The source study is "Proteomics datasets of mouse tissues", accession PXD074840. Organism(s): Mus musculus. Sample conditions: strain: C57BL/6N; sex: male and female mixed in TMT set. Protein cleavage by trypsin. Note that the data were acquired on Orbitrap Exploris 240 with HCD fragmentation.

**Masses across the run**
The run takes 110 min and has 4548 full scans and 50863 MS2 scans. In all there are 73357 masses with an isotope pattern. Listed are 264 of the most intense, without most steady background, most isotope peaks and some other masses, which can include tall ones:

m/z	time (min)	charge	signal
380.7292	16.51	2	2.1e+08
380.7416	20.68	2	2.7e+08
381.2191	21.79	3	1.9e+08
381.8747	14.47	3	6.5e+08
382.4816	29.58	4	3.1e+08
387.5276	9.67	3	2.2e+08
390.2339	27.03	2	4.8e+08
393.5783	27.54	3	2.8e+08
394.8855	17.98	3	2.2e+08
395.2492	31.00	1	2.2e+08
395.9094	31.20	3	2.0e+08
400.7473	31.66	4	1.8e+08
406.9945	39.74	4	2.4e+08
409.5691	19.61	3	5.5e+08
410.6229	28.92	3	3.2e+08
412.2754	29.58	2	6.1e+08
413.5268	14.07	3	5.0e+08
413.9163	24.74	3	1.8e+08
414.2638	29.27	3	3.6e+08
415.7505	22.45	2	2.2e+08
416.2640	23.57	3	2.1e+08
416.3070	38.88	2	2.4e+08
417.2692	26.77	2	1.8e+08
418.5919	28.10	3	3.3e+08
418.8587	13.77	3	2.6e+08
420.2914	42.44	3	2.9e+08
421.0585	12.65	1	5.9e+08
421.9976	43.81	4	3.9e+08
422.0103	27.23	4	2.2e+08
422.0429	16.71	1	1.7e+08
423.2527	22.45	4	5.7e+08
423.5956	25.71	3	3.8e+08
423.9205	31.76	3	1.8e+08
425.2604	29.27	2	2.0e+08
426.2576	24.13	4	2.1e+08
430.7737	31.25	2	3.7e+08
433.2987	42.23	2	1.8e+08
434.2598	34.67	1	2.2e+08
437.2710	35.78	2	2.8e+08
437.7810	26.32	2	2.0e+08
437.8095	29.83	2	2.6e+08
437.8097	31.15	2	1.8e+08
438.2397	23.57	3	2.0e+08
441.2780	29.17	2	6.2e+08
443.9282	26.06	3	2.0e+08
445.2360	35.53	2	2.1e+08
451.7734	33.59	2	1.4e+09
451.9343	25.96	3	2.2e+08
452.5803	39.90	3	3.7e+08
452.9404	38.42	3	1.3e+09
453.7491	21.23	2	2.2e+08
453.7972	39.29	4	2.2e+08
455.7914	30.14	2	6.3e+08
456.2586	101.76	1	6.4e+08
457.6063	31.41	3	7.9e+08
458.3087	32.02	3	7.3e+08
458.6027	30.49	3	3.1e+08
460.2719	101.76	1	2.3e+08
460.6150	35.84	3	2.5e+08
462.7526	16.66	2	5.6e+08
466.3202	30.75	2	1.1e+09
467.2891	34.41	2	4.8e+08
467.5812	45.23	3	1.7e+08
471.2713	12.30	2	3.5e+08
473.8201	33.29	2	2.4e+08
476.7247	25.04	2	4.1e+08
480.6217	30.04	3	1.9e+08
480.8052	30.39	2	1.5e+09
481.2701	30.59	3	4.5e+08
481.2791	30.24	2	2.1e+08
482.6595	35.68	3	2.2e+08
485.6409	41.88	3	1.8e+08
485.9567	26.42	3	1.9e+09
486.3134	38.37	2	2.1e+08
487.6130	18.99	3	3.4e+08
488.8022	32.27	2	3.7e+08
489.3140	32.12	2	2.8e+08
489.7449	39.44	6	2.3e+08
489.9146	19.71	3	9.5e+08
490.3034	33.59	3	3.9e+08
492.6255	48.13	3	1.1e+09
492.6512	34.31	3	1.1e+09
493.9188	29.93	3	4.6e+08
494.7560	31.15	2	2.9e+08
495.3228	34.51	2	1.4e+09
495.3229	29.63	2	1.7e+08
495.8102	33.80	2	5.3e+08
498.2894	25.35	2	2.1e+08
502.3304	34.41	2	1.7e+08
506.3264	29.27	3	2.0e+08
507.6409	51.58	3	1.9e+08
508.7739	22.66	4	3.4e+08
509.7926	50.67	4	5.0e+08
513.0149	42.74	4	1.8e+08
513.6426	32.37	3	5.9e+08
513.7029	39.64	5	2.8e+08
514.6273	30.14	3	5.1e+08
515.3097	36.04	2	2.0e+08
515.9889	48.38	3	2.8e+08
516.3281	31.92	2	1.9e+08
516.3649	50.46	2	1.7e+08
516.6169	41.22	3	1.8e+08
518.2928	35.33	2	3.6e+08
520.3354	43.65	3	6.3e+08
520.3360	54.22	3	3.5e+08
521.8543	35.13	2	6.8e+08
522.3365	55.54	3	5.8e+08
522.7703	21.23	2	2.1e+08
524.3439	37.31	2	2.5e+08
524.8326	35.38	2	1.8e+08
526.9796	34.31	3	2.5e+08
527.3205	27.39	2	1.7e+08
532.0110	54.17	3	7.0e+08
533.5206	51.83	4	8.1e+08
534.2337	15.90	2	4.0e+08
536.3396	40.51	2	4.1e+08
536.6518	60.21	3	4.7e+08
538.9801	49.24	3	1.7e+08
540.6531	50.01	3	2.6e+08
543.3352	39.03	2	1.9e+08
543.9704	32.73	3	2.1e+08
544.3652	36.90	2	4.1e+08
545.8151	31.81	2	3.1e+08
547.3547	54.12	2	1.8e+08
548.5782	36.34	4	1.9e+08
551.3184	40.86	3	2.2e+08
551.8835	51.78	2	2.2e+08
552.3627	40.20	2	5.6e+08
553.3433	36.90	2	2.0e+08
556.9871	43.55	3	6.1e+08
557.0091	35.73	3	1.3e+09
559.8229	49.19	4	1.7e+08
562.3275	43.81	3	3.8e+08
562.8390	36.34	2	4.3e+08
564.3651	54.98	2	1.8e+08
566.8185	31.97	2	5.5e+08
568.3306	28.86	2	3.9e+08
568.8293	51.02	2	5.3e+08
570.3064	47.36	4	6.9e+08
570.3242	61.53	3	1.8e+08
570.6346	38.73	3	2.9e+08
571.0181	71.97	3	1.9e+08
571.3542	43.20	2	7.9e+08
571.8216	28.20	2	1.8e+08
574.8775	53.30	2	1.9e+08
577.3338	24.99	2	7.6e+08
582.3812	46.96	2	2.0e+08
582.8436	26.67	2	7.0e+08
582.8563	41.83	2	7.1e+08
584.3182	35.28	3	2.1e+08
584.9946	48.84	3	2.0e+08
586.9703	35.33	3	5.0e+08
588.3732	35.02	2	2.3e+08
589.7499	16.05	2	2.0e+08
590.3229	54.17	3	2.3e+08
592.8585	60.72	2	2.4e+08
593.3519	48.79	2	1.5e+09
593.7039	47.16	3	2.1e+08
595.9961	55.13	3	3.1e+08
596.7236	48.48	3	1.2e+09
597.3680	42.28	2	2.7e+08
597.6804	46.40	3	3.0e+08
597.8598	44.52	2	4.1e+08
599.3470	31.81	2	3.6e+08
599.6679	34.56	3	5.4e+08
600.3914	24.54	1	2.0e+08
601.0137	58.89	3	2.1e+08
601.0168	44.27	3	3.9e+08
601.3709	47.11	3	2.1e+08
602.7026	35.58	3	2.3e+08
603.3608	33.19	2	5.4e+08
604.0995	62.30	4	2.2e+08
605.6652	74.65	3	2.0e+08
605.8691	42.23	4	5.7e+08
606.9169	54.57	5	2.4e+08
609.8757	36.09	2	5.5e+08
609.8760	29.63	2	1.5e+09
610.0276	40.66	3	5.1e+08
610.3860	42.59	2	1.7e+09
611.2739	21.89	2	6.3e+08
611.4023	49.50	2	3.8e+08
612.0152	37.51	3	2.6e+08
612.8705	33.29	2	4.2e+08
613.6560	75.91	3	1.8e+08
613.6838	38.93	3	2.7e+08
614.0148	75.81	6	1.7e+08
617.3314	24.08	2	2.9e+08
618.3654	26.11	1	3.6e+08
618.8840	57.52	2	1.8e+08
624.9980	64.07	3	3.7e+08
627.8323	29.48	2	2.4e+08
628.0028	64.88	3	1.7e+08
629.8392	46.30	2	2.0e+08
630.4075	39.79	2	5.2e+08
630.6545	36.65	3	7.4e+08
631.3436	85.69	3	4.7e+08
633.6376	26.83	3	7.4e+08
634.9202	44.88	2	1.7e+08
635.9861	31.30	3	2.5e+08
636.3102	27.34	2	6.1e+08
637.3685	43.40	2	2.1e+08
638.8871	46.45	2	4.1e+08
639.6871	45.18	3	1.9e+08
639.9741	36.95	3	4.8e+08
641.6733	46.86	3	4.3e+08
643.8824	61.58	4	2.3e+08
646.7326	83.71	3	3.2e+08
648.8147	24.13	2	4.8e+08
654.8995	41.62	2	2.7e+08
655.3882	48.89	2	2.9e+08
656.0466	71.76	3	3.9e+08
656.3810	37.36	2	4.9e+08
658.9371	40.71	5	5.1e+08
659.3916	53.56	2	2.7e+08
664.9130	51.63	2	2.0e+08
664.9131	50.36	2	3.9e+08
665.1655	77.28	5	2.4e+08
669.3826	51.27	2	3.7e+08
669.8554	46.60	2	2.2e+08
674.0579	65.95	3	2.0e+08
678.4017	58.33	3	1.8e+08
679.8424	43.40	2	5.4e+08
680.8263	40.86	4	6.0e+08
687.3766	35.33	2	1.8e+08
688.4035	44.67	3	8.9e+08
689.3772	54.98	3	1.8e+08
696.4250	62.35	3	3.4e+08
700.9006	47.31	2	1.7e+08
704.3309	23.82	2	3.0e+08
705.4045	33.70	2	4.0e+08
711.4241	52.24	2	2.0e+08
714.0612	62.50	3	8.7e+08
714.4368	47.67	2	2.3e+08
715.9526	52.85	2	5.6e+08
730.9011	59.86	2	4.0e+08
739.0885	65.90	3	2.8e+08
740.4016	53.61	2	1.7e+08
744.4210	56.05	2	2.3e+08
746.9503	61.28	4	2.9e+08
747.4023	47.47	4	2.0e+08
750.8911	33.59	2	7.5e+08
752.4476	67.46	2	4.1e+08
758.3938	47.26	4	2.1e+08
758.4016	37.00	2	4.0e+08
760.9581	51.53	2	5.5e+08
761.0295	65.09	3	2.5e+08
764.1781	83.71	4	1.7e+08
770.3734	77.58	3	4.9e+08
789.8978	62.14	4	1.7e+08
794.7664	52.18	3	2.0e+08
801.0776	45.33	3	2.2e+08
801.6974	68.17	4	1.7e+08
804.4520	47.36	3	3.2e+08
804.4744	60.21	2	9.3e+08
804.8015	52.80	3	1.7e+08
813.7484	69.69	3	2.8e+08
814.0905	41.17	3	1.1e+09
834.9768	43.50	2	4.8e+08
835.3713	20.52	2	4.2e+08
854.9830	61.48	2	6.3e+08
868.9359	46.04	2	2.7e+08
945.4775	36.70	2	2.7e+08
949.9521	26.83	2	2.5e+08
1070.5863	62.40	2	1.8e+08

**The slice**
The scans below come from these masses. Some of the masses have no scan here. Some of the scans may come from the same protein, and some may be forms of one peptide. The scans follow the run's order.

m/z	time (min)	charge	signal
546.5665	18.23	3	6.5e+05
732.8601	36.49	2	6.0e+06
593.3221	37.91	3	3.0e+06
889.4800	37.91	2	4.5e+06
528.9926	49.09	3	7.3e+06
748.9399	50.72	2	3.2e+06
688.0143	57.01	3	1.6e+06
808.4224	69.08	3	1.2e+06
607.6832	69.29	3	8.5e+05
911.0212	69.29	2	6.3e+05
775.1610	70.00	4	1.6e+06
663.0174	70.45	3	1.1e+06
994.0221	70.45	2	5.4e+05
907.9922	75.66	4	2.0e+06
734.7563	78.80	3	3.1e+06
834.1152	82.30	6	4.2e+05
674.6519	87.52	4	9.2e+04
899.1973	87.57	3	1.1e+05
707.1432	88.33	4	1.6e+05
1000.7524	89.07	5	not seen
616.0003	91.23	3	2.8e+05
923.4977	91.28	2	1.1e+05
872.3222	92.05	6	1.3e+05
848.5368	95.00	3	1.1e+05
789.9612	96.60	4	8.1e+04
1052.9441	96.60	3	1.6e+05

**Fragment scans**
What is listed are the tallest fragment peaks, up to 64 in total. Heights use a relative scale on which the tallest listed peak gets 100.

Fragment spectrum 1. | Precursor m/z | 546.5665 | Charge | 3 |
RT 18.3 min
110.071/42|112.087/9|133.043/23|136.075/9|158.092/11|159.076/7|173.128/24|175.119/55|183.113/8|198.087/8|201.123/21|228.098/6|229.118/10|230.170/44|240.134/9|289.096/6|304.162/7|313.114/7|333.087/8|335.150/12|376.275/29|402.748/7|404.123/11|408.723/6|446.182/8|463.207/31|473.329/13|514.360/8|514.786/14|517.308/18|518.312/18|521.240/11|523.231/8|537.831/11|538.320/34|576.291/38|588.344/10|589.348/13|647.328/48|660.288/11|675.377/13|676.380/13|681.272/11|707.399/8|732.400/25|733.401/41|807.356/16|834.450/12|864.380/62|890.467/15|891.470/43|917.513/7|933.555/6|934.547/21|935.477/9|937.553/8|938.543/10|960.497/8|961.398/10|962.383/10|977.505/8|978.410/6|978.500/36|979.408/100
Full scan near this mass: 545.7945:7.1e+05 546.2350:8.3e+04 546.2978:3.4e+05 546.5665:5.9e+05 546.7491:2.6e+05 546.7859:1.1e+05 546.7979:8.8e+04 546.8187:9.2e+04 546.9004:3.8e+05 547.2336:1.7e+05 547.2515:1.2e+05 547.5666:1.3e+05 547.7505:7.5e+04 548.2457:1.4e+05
Interpretation: [+229.1629]-C[+57.0215]MC[+57.0215]PAEHTSC[+57.0215]R
Est. probability: 90%
Protein: Fibulin-5 (Fbln5, Q9WVH9)
Peak assignments: 175.119 is y1 | 335.150 is y2 | 523.231 is y4 | 660.288 is y5 | 521.240 is b2 | 681.272 is b3 | 978.410 is b6 | 158.092 is y1-NH3 | 110.071 is imm. H | 112.087 is imm. R-NH3 | 133.043 is imm. C(cam) | 230.170 is cleaved tag

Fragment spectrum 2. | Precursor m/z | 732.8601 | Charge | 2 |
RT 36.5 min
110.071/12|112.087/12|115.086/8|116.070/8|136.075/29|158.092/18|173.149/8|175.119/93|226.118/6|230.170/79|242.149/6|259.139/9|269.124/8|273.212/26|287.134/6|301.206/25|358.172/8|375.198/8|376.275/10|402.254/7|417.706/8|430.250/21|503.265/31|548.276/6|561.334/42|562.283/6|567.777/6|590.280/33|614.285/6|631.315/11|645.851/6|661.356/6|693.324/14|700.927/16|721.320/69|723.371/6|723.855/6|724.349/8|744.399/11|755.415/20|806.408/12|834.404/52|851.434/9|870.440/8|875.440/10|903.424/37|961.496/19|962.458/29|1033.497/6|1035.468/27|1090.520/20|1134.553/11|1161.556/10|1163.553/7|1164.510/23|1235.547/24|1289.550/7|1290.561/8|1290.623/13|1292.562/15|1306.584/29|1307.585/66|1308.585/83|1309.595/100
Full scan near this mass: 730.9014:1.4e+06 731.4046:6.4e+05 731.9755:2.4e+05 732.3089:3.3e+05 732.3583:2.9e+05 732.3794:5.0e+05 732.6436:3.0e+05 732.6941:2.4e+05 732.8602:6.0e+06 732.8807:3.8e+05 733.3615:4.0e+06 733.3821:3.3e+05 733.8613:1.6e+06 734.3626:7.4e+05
Interpretation: [+229.1629]-AEC[+57.0215]MLQQAER
Est. probability: 99%
Protein: Plastin-2 (Lcp1, Q61233)
Peak assignments: 175.119 is y1 | 375.198 is y3 | 631.315 is y5 | 744.399 is y6 | 875.440 is y7 | 1035.468 is y8 | 1164.510 is y9 | 301.206 is b1 | 430.250 is b2 | 590.280 is b3 | 721.320 is b4 | 834.404 is b5 | 962.458 is b6 | 1090.520 is b7 | 1161.556 is b8 | 158.092 is y1-NH3 | 287.134 is y2-NH3 | 358.172 is y3-NH3 | 614.285 is y5-NH3 | 273.212 is a1 | 402.254 is a2 | 562.283 is a3 | 693.324 is a4 | 806.408 is a5 | 723.855 is parent-H2O(2+) | 724.349 is parent-NH3(2+) | 242.149 is internal LQ | 112.087 is imm. R-NH3 | 230.170 is cleaved tag

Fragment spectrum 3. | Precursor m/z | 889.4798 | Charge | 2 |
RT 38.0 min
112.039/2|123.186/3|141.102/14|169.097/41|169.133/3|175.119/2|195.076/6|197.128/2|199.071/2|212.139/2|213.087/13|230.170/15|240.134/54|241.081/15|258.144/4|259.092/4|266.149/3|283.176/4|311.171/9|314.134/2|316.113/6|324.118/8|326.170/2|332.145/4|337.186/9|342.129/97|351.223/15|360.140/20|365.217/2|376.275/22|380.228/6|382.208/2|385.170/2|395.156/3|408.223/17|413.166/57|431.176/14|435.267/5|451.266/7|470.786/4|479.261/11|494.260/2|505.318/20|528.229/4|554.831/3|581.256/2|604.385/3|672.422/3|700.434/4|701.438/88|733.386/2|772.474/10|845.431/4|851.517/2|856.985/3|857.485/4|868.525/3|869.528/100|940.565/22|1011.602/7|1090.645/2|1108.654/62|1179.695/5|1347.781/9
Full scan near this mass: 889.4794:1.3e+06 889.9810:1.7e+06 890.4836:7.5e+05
Interpretation: [+42.0106]-SETAPAAPAAPAPVEK[+229.1629]
Est. probability: 99%
Protein: Histone H1.3 (H1-3, P43277)
Peak assignments: 376.275 is y1 | 505.318 is y2 | 604.385 is y3 | 701.438 is y4 | 772.474 is y5 | 869.528 is y6 | 940.565 is y7 | 1011.602 is y8 | 1108.654 is y9 | 554.831 is y9(2+) | 1179.695 is y10 | 1347.781 is y12 | 259.092 is b2 | 360.140 is b3 | 431.176 is b4 | 528.229 is b5 | 851.517 is y6-H2O | 1090.645 is y9-H2O | 241.081 is b2-H2O | 342.129 is b3-H2O | 413.166 is b4-H2O | 581.256 is b6-H2O | 332.145 is a3 | 141.102 is internal AP-CO | 169.097 is internal AP | 169.133 is internal PV-CO | 197.128 is internal PV | 240.134 is internal APA | 266.149 is internal PAP | 311.171 is internal APAA | 326.170 is internal PVE | 337.186 is internal PAAP | 365.217 is internal PAPV | 408.223 is internal PAAPA | 479.261 is internal PAAPAA | 494.260 is internal PAPVE | 230.170 is cleaved tag

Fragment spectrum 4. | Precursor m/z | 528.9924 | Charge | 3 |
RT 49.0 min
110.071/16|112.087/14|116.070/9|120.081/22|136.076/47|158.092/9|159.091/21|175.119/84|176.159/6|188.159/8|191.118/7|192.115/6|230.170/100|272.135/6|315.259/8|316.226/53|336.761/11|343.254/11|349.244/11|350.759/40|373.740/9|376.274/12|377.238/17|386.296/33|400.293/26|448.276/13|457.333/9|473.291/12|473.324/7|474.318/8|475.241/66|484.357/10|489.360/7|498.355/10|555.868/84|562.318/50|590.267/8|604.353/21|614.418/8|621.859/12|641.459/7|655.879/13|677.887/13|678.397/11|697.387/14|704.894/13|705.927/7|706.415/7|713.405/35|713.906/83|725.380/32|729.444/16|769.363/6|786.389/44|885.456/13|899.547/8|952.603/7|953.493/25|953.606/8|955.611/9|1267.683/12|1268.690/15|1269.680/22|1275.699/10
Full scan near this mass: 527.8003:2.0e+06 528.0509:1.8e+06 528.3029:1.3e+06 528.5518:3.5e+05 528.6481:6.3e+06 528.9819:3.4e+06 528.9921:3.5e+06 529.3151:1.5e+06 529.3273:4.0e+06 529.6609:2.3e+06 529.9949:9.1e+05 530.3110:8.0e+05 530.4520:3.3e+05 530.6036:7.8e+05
Interpretation: [+229.1629]-IK[+229.1629]VPVDWNR
Est. probability: 99%
Protein: Plastin-2 (Lcp1, Q61233)
Peak assignments: 175.119 is y1 | 475.241 is y3 | 590.267 is y4 | 786.389 is y6 | 885.456 is y7 | 621.859 is y8(2+) | 343.254 is b1 | 350.759 is b2(2+) | 400.293 is b3(2+) | 498.355 is b5(2+) | 555.868 is b6(2+) | 705.927 is b8(2+) | 158.092 is y1-NH3 | 272.135 is y2-NH3 | 769.363 is y6-NH3 | 315.259 is a1 | 112.087 is imm. R-NH3 | 159.091 is imm. W | 230.170 is cleaved tag

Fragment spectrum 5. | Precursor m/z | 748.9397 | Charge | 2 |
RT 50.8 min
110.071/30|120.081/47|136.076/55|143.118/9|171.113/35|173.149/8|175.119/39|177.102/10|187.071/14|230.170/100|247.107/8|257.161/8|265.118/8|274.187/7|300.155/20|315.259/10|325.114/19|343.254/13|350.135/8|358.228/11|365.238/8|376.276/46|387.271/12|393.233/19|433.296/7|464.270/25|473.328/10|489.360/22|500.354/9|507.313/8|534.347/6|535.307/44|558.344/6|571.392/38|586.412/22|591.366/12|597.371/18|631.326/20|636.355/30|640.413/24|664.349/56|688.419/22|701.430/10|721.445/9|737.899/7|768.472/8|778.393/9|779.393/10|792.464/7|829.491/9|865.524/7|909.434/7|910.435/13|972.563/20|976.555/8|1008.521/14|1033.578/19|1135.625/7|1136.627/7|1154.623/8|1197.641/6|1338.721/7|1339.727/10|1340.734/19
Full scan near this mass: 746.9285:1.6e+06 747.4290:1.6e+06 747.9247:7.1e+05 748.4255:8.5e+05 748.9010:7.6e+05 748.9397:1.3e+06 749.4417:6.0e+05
Interpretation: [+229.1629]-ITNFSTDIK[+229.1629]
Est. probability: 98%
Protein: Plastin-2 (Lcp1, Q61233)
Peak assignments: 376.276 is y1 | 489.360 is y2 | 792.464 is y5 | 1154.623 is y8 | 343.254 is b1 | 558.344 is b3 | 1008.521 is b7 | 315.259 is a1 | 120.081 is imm. F | 230.170 is cleaved tag

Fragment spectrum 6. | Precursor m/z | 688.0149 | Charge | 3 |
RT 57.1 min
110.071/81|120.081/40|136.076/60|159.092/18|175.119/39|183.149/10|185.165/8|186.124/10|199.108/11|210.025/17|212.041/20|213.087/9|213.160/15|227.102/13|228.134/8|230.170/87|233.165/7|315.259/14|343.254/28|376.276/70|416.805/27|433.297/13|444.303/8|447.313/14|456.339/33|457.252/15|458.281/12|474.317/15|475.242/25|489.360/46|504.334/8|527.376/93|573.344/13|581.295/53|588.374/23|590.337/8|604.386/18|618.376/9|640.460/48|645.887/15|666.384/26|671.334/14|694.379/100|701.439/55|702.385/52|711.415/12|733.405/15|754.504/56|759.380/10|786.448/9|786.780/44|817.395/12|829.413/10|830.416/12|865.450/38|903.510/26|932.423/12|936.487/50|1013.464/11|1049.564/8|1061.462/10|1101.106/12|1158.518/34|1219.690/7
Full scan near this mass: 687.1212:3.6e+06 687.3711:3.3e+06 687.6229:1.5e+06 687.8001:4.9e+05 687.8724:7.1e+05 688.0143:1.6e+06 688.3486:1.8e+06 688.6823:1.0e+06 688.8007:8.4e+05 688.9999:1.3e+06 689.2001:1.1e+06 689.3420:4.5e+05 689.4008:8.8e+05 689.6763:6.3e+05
Interpretation: [+229.1629]-YMGLPIPEDNLDHYR
Est. probability: 99%
Protein: Dipeptidyl peptidase 4 (Dpp4, P28843)
Peak assignments: 175.119 is y1 | 475.242 is y3 | 817.395 is y6 | 932.423 is y7 | 1061.462 is y8 | 1158.518 is y9 | 581.295 is b3 | 694.379 is b4 | 666.384 is a4 | 110.071 is imm. H | 136.076 is imm. Y | 230.170 is cleaved tag

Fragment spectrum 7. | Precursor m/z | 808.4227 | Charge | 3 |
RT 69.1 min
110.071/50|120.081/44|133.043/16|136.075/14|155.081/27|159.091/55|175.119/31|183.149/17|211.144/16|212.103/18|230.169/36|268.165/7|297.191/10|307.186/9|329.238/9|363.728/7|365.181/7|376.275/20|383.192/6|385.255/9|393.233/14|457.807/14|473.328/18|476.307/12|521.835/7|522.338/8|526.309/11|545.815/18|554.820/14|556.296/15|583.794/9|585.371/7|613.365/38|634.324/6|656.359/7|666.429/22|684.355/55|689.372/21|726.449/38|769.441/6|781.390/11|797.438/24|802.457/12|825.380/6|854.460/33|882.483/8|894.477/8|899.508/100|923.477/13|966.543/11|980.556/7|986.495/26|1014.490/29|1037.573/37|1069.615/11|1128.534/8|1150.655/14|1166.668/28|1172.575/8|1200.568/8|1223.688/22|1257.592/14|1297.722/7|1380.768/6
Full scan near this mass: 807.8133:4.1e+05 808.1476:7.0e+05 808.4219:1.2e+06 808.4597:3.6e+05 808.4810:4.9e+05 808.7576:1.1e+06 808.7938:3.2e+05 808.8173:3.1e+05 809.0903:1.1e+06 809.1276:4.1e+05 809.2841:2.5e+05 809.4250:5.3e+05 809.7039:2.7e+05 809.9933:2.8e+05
Interpretation: [+229.1629]-YYQLGC[+57.0215]WGPGLPLYTLHR
Est. probability: 99%
Protein: Dipeptidyl peptidase 4 (Dpp4, P28843)
Peak assignments: 175.119 is y1 | 526.309 is y4 | 689.372 is y5 | 802.457 is y6 | 899.508 is y7 | 1069.615 is y9 | 1166.668 is y10 | 1223.688 is y11 | 393.233 is b1 | 556.296 is b2 | 684.355 is b3 | 797.438 is b4 | 854.460 is b5 | 1014.490 is b6 | 1200.568 is b7 | 1257.592 is b8 | 882.483 is y7-NH3 | 656.359 is a3 | 769.441 is a4 | 986.495 is a6 | 1172.575 is a7 | 155.081 is internal GP | 183.149 is internal LP-CO | 211.144 is internal LP | 212.103 is internal GPG | 268.165 is internal PGL | 110.071 is imm. H | 133.043 is imm. C(cam) | 136.075 is imm. Y | 159.091 is imm. W | 230.169 is cleaved tag

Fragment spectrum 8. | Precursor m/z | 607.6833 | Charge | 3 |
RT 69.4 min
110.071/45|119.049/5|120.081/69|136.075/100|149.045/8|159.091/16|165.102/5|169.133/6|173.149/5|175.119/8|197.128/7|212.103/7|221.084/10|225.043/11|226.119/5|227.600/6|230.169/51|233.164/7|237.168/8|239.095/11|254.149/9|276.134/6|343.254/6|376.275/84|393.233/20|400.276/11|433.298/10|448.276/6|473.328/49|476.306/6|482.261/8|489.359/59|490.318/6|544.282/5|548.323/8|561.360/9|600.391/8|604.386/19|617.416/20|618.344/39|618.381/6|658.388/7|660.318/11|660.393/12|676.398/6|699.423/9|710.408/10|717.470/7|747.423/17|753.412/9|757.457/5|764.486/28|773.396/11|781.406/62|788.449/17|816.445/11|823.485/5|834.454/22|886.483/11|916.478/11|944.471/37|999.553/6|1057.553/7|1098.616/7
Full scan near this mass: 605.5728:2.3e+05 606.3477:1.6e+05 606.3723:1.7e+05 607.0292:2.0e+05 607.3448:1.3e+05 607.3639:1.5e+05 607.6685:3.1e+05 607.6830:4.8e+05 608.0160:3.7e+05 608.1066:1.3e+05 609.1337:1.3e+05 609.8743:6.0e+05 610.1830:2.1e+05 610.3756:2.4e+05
Interpretation: [+229.1629]-YPGAYYIFQIK[+229.1629]
Est. probability: 99%
Protein: Fibulin-5 (Fbln5, Q9WVH9)
Peak assignments: 376.275 is y1 | 489.359 is y2 | 617.416 is y3 | 764.486 is y4 | 393.233 is b1 | 618.344 is b4 | 781.406 is b5 | 944.471 is b6 | 1057.553 is b7 | 600.391 is y3-NH3 | 753.412 is a5 | 916.478 is a6 | 226.119 is internal PGA | 276.134 is internal FQ | 120.081 is imm. F | 136.075 is imm. Y | 230.169 is cleaved tag

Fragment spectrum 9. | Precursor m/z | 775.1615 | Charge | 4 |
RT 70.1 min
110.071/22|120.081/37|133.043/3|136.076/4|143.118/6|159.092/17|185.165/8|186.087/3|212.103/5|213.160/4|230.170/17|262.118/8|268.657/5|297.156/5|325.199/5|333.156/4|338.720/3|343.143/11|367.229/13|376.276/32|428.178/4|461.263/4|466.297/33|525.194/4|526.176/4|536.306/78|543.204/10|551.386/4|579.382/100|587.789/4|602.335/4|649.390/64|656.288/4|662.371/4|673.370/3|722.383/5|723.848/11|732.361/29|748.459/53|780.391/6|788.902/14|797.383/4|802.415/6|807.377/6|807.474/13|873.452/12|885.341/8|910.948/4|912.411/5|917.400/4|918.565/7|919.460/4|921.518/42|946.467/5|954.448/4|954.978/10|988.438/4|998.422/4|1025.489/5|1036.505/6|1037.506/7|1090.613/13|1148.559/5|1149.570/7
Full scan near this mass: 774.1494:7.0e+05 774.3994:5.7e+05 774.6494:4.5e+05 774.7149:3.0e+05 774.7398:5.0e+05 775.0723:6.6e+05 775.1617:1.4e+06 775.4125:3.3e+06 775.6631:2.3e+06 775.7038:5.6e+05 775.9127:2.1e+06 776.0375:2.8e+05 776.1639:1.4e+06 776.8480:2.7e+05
Interpretation: [+229.1629]-HVIPMNPNTDDLFNAVGDGIVLC[+57.0215]K[+229.1629]
Est. probability: 99%
Protein: Plastin-2 (Lcp1, Q61233)
Peak assignments: 376.276 is y1 | 536.306 is y2 | 268.657 is y2(2+) | 649.390 is y3 | 325.199 is y3(2+) | 748.459 is y4 | 918.565 is y6 | 1090.613 is y8 | 367.229 is b1 | 466.297 is b2 | 579.382 is b3 | 338.720 is b4(2+) | 807.474 is b5 | 921.518 is b6 | 461.263 is b6(2+) | 732.361 is b11(2+) | 788.902 is b12(2+) | 919.460 is b14(2+) | 954.978 is b15(2+) | 723.848 is b11-NH3(2+) | 780.391 is b12-NH3(2+) | 910.948 is b14-NH3(2+) | 946.467 is b15-NH3(2+) | 551.386 is a3 | 185.165 is internal VI-CO | 186.087 is internal NA | 212.103 is internal NP | 213.160 is internal VI | 262.118 is internal FN | 333.156 is internal FNA | 343.143 is internal PMN | 428.178 is internal PNTD | 543.204 is internal PNTDD | 656.288 is internal PNTDDL | 110.071 is imm. H | 120.081 is imm. F | 133.043 is imm. C(cam) | 230.170 is cleaved tag

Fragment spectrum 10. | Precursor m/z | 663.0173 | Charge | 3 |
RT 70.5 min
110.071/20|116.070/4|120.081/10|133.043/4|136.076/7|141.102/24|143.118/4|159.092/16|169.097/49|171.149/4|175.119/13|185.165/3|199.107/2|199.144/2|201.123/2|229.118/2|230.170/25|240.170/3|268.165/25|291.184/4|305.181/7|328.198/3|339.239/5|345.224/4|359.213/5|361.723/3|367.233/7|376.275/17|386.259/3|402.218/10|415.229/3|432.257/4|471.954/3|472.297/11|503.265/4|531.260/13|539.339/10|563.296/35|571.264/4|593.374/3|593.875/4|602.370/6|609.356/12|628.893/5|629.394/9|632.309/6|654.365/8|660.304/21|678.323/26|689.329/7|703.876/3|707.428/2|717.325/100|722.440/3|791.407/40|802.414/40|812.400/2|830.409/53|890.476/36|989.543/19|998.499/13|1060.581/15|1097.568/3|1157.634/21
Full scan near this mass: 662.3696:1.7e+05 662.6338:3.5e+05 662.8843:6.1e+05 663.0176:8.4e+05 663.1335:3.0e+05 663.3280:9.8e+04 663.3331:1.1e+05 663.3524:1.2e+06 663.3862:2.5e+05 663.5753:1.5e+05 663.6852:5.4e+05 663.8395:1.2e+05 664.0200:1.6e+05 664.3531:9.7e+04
Interpretation: [+229.1629]-GDEEGIPAVVIDMSGLR
Est. probability: 99%
Protein: Plastin-2 (Lcp1, Q61233)
Peak assignments: 175.119 is y1 | 345.224 is y3 | 432.257 is y4 | 563.296 is y5 | 678.323 is y6 | 791.407 is y7 | 890.476 is y8 | 989.543 is y9 | 1060.581 is y10 | 1157.634 is y11 | 402.218 is b2 | 531.260 is b3 | 660.304 is b4 | 717.325 is b5 | 830.409 is b6 | 998.499 is b8 | 1097.568 is b9 | 328.198 is y3-NH3 | 415.229 is y4-NH3 | 812.400 is b6-H2O | 503.265 is a3 | 632.309 is a4 | 689.329 is a5 | 802.414 is a6 | 141.102 is internal PA-CO | 169.097 is internal PA | 171.149 is internal VV-CO | 199.144 is internal VV | 201.123 is internal ID-CO | 229.118 is internal ID | 268.165 is internal GIP | 367.233 is internal PAVV | 230.170 is cleaved tag

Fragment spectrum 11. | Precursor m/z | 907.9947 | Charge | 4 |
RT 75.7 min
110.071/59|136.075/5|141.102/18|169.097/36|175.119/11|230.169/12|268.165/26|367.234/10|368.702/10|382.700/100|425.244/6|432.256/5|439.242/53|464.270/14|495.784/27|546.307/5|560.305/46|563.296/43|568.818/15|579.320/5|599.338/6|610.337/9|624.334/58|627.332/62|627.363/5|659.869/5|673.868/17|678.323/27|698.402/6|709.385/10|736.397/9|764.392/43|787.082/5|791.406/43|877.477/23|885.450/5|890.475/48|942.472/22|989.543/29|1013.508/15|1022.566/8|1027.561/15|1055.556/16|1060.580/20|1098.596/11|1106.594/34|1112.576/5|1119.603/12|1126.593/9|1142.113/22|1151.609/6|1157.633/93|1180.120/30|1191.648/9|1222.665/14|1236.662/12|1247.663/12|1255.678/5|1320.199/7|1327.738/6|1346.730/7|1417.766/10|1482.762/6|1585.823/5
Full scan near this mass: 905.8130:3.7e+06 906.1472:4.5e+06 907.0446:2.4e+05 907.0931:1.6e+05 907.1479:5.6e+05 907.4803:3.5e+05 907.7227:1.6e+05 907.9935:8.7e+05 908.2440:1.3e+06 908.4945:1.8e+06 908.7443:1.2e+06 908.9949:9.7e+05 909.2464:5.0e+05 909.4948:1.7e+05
Compared with scan 10, this peptide measures about 1641.92 Da heavier. Shared peaks include scan 10's y4, y5, y6, y7, y8, y9, y10 and y11.
Interpretation: [+229.1629]-AYYHLLEQVAPK[+229.1629]GDEEGIPAVVIDMSGLR
Est. probability: 99%
Protein: Plastin-2 (Lcp1, Q61233)
Peak assignments: 175.119 is y1 | 432.256 is y4 | 563.296 is y5 | 678.323 is y6 | 791.406 is y7 | 890.475 is y8 | 989.543 is y9 | 1060.580 is y10 | 1157.633 is y11 | 579.320 is y11(2+) | 1327.738 is y13 | 1585.823 is y15 | 1106.594 is y19(2+) | 1142.113 is y20(2+) | 1191.648 is y21(2+) | 1255.678 is y22(2+) | 1320.199 is y23(2+) | 464.270 is b2 | 627.332 is b3 | 764.392 is b4 | 382.700 is b4(2+) | 877.477 is b5 | 439.242 is b5(2+) | 495.784 is b6(2+) | 1119.603 is b7 | 560.305 is b7(2+) | 1247.663 is b8 | 624.334 is b8(2+) | 1346.730 is b9 | 673.868 is b9(2+) | 1417.766 is b10 | 709.385 is b10(2+) | 1022.566 is b14(2+) | 1151.609 is b16(2+) | 1180.120 is b17(2+) | 787.082 is b17(3+) | 1236.662 is b18(2+) | 599.338 is a3 | 736.397 is a4 | 141.102 is internal AP-CO | 169.097 is internal AP | 268.165 is internal VAP | 367.234 is internal PAVV | 627.363 is internal PK[+229.1629]GD | 885.450 is internal PK[+229.1629]GDEE | 110.071 is imm. H | 136.075 is imm. Y | 230.169 is cleaved tag

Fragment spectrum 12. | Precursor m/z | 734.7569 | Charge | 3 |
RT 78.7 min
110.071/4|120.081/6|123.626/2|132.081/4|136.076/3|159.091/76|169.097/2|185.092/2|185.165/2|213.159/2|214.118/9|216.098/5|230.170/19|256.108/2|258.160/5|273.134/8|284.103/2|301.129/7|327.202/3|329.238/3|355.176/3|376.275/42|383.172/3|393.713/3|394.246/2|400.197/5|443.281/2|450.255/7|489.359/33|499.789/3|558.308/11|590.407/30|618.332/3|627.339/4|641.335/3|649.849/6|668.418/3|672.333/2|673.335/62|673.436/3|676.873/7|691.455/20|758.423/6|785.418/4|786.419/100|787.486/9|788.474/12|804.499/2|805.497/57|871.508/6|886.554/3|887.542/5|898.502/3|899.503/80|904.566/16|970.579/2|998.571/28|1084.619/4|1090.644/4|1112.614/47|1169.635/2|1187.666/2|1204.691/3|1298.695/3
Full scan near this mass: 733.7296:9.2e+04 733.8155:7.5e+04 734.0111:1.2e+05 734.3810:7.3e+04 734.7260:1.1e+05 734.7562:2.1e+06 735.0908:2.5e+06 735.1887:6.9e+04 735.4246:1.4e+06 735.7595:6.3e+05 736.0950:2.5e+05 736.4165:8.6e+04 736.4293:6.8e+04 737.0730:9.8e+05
Interpretation: [+229.1629]-VNDDIIVNWVNTTLK[+229.1629]
Est. probability: 99%
Protein: Plastin-2 (Lcp1, Q61233)
Peak assignments: 376.275 is y1 | 489.359 is y2 | 590.407 is y3 | 691.455 is y4 | 805.497 is y5 | 904.566 is y6 | 1090.644 is y7 | 1204.691 is y8 | 329.238 is b1 | 443.281 is b2 | 558.308 is b3 | 673.335 is b4 | 786.419 is b5 | 899.503 is b6 | 998.571 is b7 | 1112.614 is b8 | 1298.695 is b9 | 787.486 is y5-H2O | 788.474 is y5-NH3 | 394.246 is y5-H2O(2+) | 886.554 is y6-H2O | 887.542 is y6-NH3 | 1187.666 is y8-NH3 | 758.423 is a5 | 871.508 is a6 | 970.579 is a7 | 1084.619 is a8 | 185.165 is internal IV-CO | 213.159 is internal IV | 214.118 is internal VN | 216.098 is internal NT | 273.134 is internal NW-CO | 301.129 is internal NW | 327.202 is internal IVN | 400.197 is internal VNW | 159.091 is imm. W | 230.170 is cleaved tag

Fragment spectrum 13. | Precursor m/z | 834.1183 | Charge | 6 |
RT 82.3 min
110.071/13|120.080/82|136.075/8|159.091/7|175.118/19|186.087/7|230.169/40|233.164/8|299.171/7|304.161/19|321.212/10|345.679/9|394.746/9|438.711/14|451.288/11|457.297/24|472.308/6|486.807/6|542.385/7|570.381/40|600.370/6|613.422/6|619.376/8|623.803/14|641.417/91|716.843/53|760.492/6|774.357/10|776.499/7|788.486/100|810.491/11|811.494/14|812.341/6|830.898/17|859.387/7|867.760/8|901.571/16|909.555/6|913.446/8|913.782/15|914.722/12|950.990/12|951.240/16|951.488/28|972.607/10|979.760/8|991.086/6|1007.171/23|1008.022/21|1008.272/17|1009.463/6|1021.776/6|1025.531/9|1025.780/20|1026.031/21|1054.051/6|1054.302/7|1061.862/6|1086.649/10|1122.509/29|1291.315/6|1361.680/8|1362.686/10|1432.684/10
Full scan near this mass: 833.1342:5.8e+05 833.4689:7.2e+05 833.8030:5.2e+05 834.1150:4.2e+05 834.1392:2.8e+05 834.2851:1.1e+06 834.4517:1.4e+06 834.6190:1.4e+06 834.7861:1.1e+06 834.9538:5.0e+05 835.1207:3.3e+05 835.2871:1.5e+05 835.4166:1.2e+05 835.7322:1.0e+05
Interpretation: [+229.1629]-LNLAFIANLFNK[+229.1629]YPALHK[+229.1629]PENQDIDWGALEGETREER
Est. probability: 99%
Protein: Plastin-2 (Lcp1, Q61233)
Peak assignments: 175.118 is y1 | 304.161 is y2 | 345.679 is y5(2+) | 438.711 is y7(2+) | 623.803 is y11(2+) | 1432.684 is y12 | 716.843 is y12(2+) | 774.357 is y13(2+) | 830.898 is y14(2+) | 1009.463 is y17(2+) | 1122.509 is y19(2+) | 867.760 is y20(3+) | 913.446 is y21(3+) | 1007.171 is y24(3+) | 457.297 is b2 | 570.381 is b3 | 641.417 is b4 | 788.486 is b5 | 901.571 is b6 | 972.607 is b7 | 1086.649 is b8 | 909.555 is b12(2+) | 991.086 is b13(2+) | 859.387 is y7-NH3 | 542.385 is a3 | 613.422 is a4 | 760.492 is a5 | 186.087 is internal AN | 299.171 is internal NLA | 472.308 is internal NK[+229.1629] | 619.376 is internal FNK[+229.1629] | 776.499 is internal PALHK[+229.1629] | 110.071 is imm. H | 120.080 is imm. F | 136.075 is imm. Y | 159.091 is imm. W | 230.169 is cleaved tag | 913.782 is y21(3+)+i

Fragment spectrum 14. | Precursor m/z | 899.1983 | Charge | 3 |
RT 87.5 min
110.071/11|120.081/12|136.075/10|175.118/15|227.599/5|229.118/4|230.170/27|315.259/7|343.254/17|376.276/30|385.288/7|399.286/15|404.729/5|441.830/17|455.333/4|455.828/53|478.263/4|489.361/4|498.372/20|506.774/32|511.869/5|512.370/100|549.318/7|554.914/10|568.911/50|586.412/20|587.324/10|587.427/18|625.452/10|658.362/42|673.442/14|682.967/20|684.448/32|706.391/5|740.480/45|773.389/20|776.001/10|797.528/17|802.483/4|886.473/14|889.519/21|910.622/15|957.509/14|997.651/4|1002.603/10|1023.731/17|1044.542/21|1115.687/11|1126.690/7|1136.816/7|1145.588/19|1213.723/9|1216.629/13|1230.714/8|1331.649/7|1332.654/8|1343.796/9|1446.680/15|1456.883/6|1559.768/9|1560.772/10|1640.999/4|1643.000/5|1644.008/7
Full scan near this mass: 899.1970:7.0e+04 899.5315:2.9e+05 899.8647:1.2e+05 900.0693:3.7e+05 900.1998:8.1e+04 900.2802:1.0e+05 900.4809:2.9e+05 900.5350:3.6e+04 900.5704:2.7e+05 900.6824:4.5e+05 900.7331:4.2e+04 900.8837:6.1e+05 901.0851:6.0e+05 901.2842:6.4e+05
Interpretation: [+229.1629]-K[+229.1629]PLLLILDDATSALDAGNQLR
Est. probability: 99%
Protein: Antigen peptide transporter 1 (Tap1, P21958)
Peak assignments: 175.118 is y1 | 587.324 is y5 | 658.362 is y6 | 773.389 is y7 | 886.473 is y8 | 957.509 is y9 | 1044.542 is y10 | 1145.588 is y11 | 1216.629 is y12 | 1331.649 is y13 | 1446.680 is y14 | 1559.768 is y15 | 587.427 is b1 | 399.286 is b3(2+) | 455.828 is b4(2+) | 1023.731 is b5 | 512.370 is b5(2+) | 1136.816 is b6 | 568.911 is b6(2+) | 625.452 is b7(2+) | 682.967 is b8(2+) | 740.480 is b9(2+) | 776.001 is b10(2+) | 229.118 is internal LD | 230.170 is cleaved tag | 1332.654 is y13+i | 1560.772 is y15+i

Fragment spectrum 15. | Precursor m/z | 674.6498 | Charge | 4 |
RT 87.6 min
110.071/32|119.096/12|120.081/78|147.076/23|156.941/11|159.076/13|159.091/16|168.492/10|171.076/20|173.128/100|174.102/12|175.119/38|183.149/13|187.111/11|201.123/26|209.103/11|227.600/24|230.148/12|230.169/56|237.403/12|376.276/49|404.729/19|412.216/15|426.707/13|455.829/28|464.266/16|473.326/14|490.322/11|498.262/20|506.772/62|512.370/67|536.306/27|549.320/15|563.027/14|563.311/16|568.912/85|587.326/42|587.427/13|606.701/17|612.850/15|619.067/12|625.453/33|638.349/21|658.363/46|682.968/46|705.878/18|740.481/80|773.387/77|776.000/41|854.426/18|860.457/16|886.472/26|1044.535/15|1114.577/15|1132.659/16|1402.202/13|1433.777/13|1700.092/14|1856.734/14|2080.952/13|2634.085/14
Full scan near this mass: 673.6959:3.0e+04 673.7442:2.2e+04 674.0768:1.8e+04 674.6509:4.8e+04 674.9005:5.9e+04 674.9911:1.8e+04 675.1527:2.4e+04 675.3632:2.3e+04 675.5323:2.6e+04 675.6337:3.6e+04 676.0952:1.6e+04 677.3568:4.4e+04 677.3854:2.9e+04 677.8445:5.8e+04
The same neutral mass as scan 14, at another charge and at about the same time. Recurring here: that scan's b9(2+), b10(2+), y1, y5, y6, y7, y8 and y10.
Interpretation: [+229.1629]-K[+229.1629]PLLLILDDATSALDAGNQLR
Est. probability: 99%
Protein: Antigen peptide transporter 1 (Tap1, P21958)
Peak assignments: 175.119 is y1 | 587.326 is y5 | 658.363 is y6 | 773.387 is y7 | 886.472 is y8 | 1044.535 is y10 | 587.427 is b1 | 455.829 is b4(2+) | 512.370 is b5(2+) | 568.912 is b6(2+) | 625.453 is b7(2+) | 682.968 is b8(2+) | 740.481 is b9(2+) | 776.000 is b10(2+) | 230.169 is cleaved tag

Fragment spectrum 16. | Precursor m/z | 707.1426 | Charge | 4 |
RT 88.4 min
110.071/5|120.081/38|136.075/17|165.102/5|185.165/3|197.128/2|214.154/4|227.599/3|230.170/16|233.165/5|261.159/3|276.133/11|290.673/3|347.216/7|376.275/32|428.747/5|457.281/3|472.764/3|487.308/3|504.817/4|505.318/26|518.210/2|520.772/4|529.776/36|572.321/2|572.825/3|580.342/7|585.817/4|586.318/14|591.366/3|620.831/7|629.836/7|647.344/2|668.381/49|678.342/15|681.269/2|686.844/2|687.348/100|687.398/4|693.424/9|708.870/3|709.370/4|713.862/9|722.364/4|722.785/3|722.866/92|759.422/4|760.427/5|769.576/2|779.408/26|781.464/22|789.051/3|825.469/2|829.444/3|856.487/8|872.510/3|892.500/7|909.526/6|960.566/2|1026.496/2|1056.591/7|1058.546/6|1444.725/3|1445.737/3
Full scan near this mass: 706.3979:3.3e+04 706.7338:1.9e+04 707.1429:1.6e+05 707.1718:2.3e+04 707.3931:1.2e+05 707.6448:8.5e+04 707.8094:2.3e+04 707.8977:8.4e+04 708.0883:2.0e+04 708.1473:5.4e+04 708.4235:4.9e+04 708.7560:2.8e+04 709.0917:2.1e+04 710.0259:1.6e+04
Interpretation: [+229.1629]-VNHLYSDLSDALVIFQLYEK[+229.1629]
Est. probability: 99%
Protein: Plastin-2 (Lcp1, Q61233)
Peak assignments: 376.275 is y1 | 505.318 is y2 | 668.381 is y3 | 781.464 is y4 | 909.526 is y5 | 1056.591 is y6 | 580.342 is b3 | 290.673 is b3(2+) | 693.424 is b4 | 347.216 is b4(2+) | 856.487 is b5 | 428.747 is b5(2+) | 1058.546 is b7 | 529.776 is b7(2+) | 586.318 is b8(2+) | 629.836 is b9(2+) | 687.348 is b10(2+) | 1444.725 is b11 | 722.866 is b11(2+) | 779.408 is b12(2+) | 487.308 is y2-H2O | 892.500 is y5-NH3 | 520.772 is b7-H2O(2+) | 620.831 is b9-H2O(2+) | 678.342 is b10-H2O(2+) | 713.862 is b11-H2O(2+) | 233.165 is internal IF-CO | 261.159 is internal IF | 276.133 is internal FQ | 110.071 is imm. H | 120.081 is imm. F | 136.075 is imm. Y | 230.170 is cleaved tag | 1445.737 is b11+i

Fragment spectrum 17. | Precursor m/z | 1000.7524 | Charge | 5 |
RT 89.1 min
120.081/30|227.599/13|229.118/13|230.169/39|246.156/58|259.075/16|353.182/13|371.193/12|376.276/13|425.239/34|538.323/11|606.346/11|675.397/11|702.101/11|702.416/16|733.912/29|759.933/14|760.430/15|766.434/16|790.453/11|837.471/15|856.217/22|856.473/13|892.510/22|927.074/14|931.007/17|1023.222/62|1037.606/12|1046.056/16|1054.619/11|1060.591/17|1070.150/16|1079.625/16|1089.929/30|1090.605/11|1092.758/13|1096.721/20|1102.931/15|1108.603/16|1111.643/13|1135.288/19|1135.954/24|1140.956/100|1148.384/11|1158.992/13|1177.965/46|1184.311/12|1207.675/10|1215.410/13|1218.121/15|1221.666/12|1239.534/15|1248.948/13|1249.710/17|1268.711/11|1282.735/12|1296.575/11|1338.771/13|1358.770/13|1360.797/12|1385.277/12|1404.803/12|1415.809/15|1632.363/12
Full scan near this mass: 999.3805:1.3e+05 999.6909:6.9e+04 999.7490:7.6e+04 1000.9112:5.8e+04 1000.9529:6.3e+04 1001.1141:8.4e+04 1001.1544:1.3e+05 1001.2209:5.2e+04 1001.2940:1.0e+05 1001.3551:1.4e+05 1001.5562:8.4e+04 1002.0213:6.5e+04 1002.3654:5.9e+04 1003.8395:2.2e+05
Interpretation: ISTSLPVLDLIDAIQPGSINYDLLK[+229.1629]TENLDDEEK[+229.1629]LNNAK[+229.1629]
Est. probability: 90%
Protein: Plastin-2 (Lcp1, Q61233)
Peak assignments: 376.276 is y1 | 675.397 is y4 | 702.416 is y8(2+) | 759.933 is y9(2+) | 931.007 is y12(2+) | 1046.056 is y14(2+) | 1060.591 is y21(3+) | 1108.603 is y23(3+) | 1140.956 is y24(3+) | 1338.771 is b13 | 371.193 is b4-H2O | 1249.710 is b12-H2O | 425.239 is internal PVLD | 538.323 is internal PVLDL | 230.169 is cleaved tag | 760.430 is y9(2+)+i

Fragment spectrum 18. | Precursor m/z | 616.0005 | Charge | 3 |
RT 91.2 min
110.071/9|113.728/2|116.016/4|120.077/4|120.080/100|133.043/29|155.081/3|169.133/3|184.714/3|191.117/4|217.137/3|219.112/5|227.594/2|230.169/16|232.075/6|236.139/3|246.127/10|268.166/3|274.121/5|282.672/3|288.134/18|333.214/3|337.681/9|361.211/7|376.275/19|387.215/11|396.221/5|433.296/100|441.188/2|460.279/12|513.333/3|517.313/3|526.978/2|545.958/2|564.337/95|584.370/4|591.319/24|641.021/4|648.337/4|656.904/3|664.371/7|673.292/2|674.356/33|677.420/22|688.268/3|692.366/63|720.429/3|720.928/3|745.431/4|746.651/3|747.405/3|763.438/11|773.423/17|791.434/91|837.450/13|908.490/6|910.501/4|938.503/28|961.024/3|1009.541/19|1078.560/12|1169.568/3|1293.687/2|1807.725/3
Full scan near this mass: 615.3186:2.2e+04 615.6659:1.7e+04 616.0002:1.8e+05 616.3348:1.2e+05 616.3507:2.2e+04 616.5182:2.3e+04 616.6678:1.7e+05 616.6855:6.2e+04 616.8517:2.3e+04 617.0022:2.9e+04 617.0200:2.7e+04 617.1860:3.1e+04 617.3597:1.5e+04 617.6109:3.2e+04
Interpretation: [+229.1629]-MVMTVFAC[+57.0215]LMGK[+229.1629]
Est. probability: 99%
Protein: Plastin-2 (Lcp1, Q61233) (or a close relative)
Peak assignments: 376.275 is y1 | 433.296 is y2 | 564.337 is y3 | 282.672 is y3(2+) | 677.420 is y4 | 837.450 is y5 | 908.490 is y6 | 361.211 is b1 | 460.279 is b2 | 591.319 is b3 | 692.366 is b4 | 791.434 is b5 | 938.503 is b6 | 1009.541 is b7 | 1169.568 is b8 | 674.356 is b4-H2O | 773.423 is b5-H2O | 333.214 is a1 | 664.371 is a4 | 763.438 is a5 | 910.501 is a6 | 191.117 is internal FA-CO | 219.112 is internal FA | 232.075 is internal AC[+57.0215] | 246.127 is internal C[+57.0215]L-CO | 274.121 is internal C[+57.0215]L | 120.080 is imm. F | 133.043 is imm. C(cam) | 230.169 is cleaved tag

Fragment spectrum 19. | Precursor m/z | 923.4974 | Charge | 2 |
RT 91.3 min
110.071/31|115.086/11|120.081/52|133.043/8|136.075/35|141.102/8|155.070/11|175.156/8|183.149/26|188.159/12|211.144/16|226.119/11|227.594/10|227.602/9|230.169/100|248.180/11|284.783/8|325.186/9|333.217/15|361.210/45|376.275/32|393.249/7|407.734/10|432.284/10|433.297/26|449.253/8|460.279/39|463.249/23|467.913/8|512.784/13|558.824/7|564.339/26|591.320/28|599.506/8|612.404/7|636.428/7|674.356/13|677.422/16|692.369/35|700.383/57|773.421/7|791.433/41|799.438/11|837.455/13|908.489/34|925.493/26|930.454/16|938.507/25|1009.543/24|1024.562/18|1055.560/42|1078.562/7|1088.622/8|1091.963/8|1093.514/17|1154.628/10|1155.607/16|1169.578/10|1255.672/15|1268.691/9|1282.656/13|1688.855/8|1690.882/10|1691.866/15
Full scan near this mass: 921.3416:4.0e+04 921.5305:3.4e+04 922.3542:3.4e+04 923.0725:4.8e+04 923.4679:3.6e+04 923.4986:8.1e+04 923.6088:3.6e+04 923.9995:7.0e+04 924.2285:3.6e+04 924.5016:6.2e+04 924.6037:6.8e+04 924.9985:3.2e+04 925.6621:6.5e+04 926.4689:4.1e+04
The same neutral mass as scan 18, in a different charge state and at about the same time. Recurring here: scan 18's b7, b8, y1, y2, y3, y4, y5 and y6.
Interpretation: [+229.1629]-MVMTVFAC[+57.0215]LMGK[+229.1629]
Est. probability: 99%
Protein: Plastin-2 (Lcp1, Q61233) (or a close relative)
Peak assignments: 376.275 is y1 | 433.297 is y2 | 564.339 is y3 | 677.422 is y4 | 837.455 is y5 | 908.489 is y6 | 1055.560 is y7 | 1154.628 is y8 | 1255.672 is y9 | 361.210 is b1 | 460.279 is b2 | 591.320 is b3 | 692.369 is b4 | 791.433 is b5 | 938.507 is b6 | 1009.543 is b7 | 1169.578 is b8 | 1282.656 is b9 | 674.356 is b4-H2O | 773.421 is b5-H2O | 333.217 is a1 | 432.284 is a2 | 120.081 is imm. F | 133.043 is imm. C(cam) | 230.169 is cleaved tag

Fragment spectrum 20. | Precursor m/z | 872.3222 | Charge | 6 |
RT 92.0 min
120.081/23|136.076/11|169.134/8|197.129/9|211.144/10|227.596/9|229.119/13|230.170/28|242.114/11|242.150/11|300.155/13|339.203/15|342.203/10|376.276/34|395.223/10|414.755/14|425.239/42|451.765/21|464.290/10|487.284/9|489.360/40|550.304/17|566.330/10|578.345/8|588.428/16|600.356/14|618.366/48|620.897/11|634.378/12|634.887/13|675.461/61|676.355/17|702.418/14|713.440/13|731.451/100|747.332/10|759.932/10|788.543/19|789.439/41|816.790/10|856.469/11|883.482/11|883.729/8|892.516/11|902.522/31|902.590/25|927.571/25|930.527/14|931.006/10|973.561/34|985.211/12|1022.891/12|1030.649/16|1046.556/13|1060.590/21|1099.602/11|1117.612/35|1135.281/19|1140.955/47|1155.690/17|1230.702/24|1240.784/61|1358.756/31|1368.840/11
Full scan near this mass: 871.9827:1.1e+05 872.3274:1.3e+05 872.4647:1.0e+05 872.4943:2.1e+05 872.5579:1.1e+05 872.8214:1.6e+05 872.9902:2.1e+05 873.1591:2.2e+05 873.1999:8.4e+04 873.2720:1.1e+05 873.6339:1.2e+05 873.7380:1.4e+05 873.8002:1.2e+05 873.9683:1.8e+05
Against scan 17, the neutral mass is about 229.16 Da heavier. Shared peaks include scan 17's y1, y8(2+), y9(2+), y12(2+), y21(3+) and y24(3+).
Interpretation: [+229.1629]-ISTSLPVLDLIDAIQPGSINYDLLK[+229.1629]TENLDDEEK[+229.1629]LNNAK[+229.1629]
Est. probability: 90%
Protein: Plastin-2 (Lcp1, Q61233)
Peak assignments: 376.276 is y1 | 702.418 is y8(2+) | 759.932 is y9(2+) | 931.006 is y12(2+) | 816.790 is y15(3+) | 930.527 is y18(3+) | 1022.891 is y20(3+) | 1060.590 is y21(3+) | 1140.955 is y24(3+) | 1358.756 is y30(3+) | 618.366 is b4 | 731.451 is b5 | 927.571 is b7 | 1155.690 is b9 | 600.356 is b4-H2O | 713.440 is b5-H2O | 242.114 is internal PGS | 300.155 is internal IDA | 339.203 is internal IQP | 342.203 is internal LDL | 425.239 is internal PVLD | 136.076 is imm. Y | 230.170 is cleaved tag

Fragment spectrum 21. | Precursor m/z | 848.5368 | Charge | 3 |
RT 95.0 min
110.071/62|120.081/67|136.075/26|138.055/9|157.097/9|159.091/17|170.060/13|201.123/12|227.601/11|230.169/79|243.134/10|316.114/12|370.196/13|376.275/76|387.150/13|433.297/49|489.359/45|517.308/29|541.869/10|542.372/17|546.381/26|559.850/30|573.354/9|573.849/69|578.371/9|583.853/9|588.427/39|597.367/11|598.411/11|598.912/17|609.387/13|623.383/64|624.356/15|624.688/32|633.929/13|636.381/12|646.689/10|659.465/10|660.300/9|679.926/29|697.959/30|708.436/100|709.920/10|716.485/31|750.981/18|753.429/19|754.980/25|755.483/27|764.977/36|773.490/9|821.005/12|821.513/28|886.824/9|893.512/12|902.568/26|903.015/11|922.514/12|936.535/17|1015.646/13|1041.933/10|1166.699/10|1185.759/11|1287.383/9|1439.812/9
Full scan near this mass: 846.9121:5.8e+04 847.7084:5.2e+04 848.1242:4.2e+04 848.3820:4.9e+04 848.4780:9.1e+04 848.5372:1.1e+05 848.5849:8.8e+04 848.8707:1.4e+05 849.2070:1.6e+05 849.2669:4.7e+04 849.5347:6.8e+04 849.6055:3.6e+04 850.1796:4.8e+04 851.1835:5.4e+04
Interpretation: [+229.1629]-EGK[+229.1629]PYLVLGLLWQVIK[+229.1629]
Est. probability: 99%
Protein: Plastin-2 (Lcp1, Q61233)
Peak assignments: 376.275 is y1 | 489.359 is y2 | 588.427 is y3 | 716.485 is y4 | 902.568 is y5 | 1015.646 is y6 | 1185.759 is y8 | 773.490 is b3 | 517.308 is b5(2+) | 573.849 is b6(2+) | 623.383 is b7(2+) | 679.926 is b8(2+) | 708.436 is b9(2+) | 764.977 is b10(2+) | 821.513 is b11(2+) | 755.483 is b3-H2O | 136.075 is imm. Y | 159.091 is imm. W | 230.169 is cleaved tag

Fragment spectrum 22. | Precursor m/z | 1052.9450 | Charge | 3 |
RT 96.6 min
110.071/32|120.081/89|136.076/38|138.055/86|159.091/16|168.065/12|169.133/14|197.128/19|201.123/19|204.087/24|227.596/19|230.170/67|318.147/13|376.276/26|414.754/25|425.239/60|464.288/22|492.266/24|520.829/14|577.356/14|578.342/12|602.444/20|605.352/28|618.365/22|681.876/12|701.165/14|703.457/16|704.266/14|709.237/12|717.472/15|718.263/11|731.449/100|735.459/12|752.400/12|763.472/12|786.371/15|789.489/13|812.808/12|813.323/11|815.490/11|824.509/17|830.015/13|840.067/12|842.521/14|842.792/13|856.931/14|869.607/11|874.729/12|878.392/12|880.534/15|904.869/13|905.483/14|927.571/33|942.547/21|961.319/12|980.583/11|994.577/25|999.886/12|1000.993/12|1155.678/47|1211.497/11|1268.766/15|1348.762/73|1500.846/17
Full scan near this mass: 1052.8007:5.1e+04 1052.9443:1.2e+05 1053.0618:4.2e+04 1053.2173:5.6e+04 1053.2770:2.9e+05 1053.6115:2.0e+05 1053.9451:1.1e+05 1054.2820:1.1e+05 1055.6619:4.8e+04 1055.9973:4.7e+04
Compared with scan 20, the neutral mass is about 2072.08 Da lighter. The peaks in common include that scan's b4, b5, b7, b9 and y1.
Interpretation: [+229.1629]-ISTSLPVLDLIDAIQPGSINYDLLK[+229.1629]
Est. probability: 90%
Protein: Plastin-2 (Lcp1, Q61233)
Peak assignments: 376.276 is y1 | 602.444 is y3 | 717.472 is y4 | 880.534 is y5 | 994.577 is y6 | 1348.762 is y10 | 618.365 is b4 | 731.449 is b5 | 927.571 is b7 | 1155.678 is b9 | 1268.766 is b10 | 703.457 is a5 | 425.239 is internal PVLD | 136.076 is imm. Y | 230.170 is cleaved tag

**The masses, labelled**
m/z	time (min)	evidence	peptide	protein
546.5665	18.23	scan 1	[+229.1629]-C[+57.0215]MC[+57.0215]PAEHTSC[+57.0215]R	Fbln5
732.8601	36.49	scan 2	[+229.1629]-AEC[+57.0215]MLQQAER	Lcp1
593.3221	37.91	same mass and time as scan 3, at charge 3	[+42.0106]-SETAPAAPAAPAPVEK[+229.1629]	H1-3
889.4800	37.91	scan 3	[+42.0106]-SETAPAAPAAPAPVEK[+229.1629]	H1-3
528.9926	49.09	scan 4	[+229.1629]-IK[+229.1629]VPVDWNR	Lcp1
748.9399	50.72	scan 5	[+229.1629]-ITNFSTDIK[+229.1629]	Lcp1
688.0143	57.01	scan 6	[+229.1629]-YMGLPIPEDNLDHYR	Dpp4
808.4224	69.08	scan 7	[+229.1629]-YYQLGC[+57.0215]WGPGLPLYTLHR	Dpp4
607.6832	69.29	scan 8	[+229.1629]-YPGAYYIFQIK[+229.1629]	Fbln5
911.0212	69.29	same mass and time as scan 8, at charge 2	[+229.1629]-YPGAYYIFQIK[+229.1629]	Fbln5
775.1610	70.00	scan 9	[+229.1629]-HVIPMNPNTDDLFNAVGDGIVLC[+57.0215]K[+229.1629]	Lcp1
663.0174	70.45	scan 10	[+229.1629]-GDEEGIPAVVIDMSGLR	Lcp1
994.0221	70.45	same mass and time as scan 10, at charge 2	[+229.1629]-GDEEGIPAVVIDMSGLR	Lcp1
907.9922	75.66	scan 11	[+229.1629]-AYYHLLEQVAPK[+229.1629]GDEEGIPAVVIDMSGLR	Lcp1
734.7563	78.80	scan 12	[+229.1629]-VNDDIIVNWVNTTLK[+229.1629]	Lcp1
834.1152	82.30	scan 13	[+229.1629]-LNLAFIANLFNK[+229.1629]YPALHK[+229.1629]PENQDIDWGALEGETREER	Lcp1
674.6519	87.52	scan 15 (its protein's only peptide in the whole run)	[+229.1629]-K[+229.1629]PLLLILDDATSALDAGNQLR	Tap1 (rests on one peptide)
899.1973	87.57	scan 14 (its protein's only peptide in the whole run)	[+229.1629]-K[+229.1629]PLLLILDDATSALDAGNQLR	Tap1 (rests on one peptide)
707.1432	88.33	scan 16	[+229.1629]-VNHLYSDLSDALVIFQLYEK[+229.1629]	Lcp1
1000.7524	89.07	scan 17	ISTSLPVLDLIDAIQPGSINYDLLK[+229.1629]TENLDDEEK[+229.1629]LNNAK[+229.1629]	Lcp1
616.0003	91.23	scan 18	[+229.1629]-MVMTVFAC[+57.0215]LMGK[+229.1629]	Lcp1 (or a close relative)
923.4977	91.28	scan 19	[+229.1629]-MVMTVFAC[+57.0215]LMGK[+229.1629]	Lcp1 (or a close relative)
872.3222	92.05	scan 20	[+229.1629]-ISTSLPVLDLIDAIQPGSINYDLLK[+229.1629]TENLDDEEK[+229.1629]LNNAK[+229.1629]	Lcp1
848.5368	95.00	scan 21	[+229.1629]-EGK[+229.1629]PYLVLGLLWQVIK[+229.1629]	Lcp1
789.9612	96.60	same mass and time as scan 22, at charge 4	[+229.1629]-ISTSLPVLDLIDAIQPGSINYDLLK[+229.1629]	Lcp1
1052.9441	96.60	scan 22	[+229.1629]-ISTSLPVLDLIDAIQPGSINYDLLK[+229.1629]	Lcp1

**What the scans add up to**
- Scans 1 and 8: 2 peptides of Fibulin-5 (Fbln5, Q9WVH9). These scans cover residues 332-342 and 374-384 of its 448 residues.
- Scans 2, 4, 5, 9, 10, 11, 12, 13, 16, 17, 18, 19, 20, 21 and 22: 13 peptides of Plastin-2 (Lcp1, Q61233). These scans cover residues 142-165, 218-233, 286-294, 298-326, 334-343, 362-398, 413-441, 516-530, 546-584 and 611-622 of its 627 residues. 1 of the peptides could also come from a close relative.
- Scans 6 and 7: 2 peptides of Dipeptidyl peptidase 4 (Dpp4, P28843). These scans cover residues 461-478 and 664-678 of its 760 residues.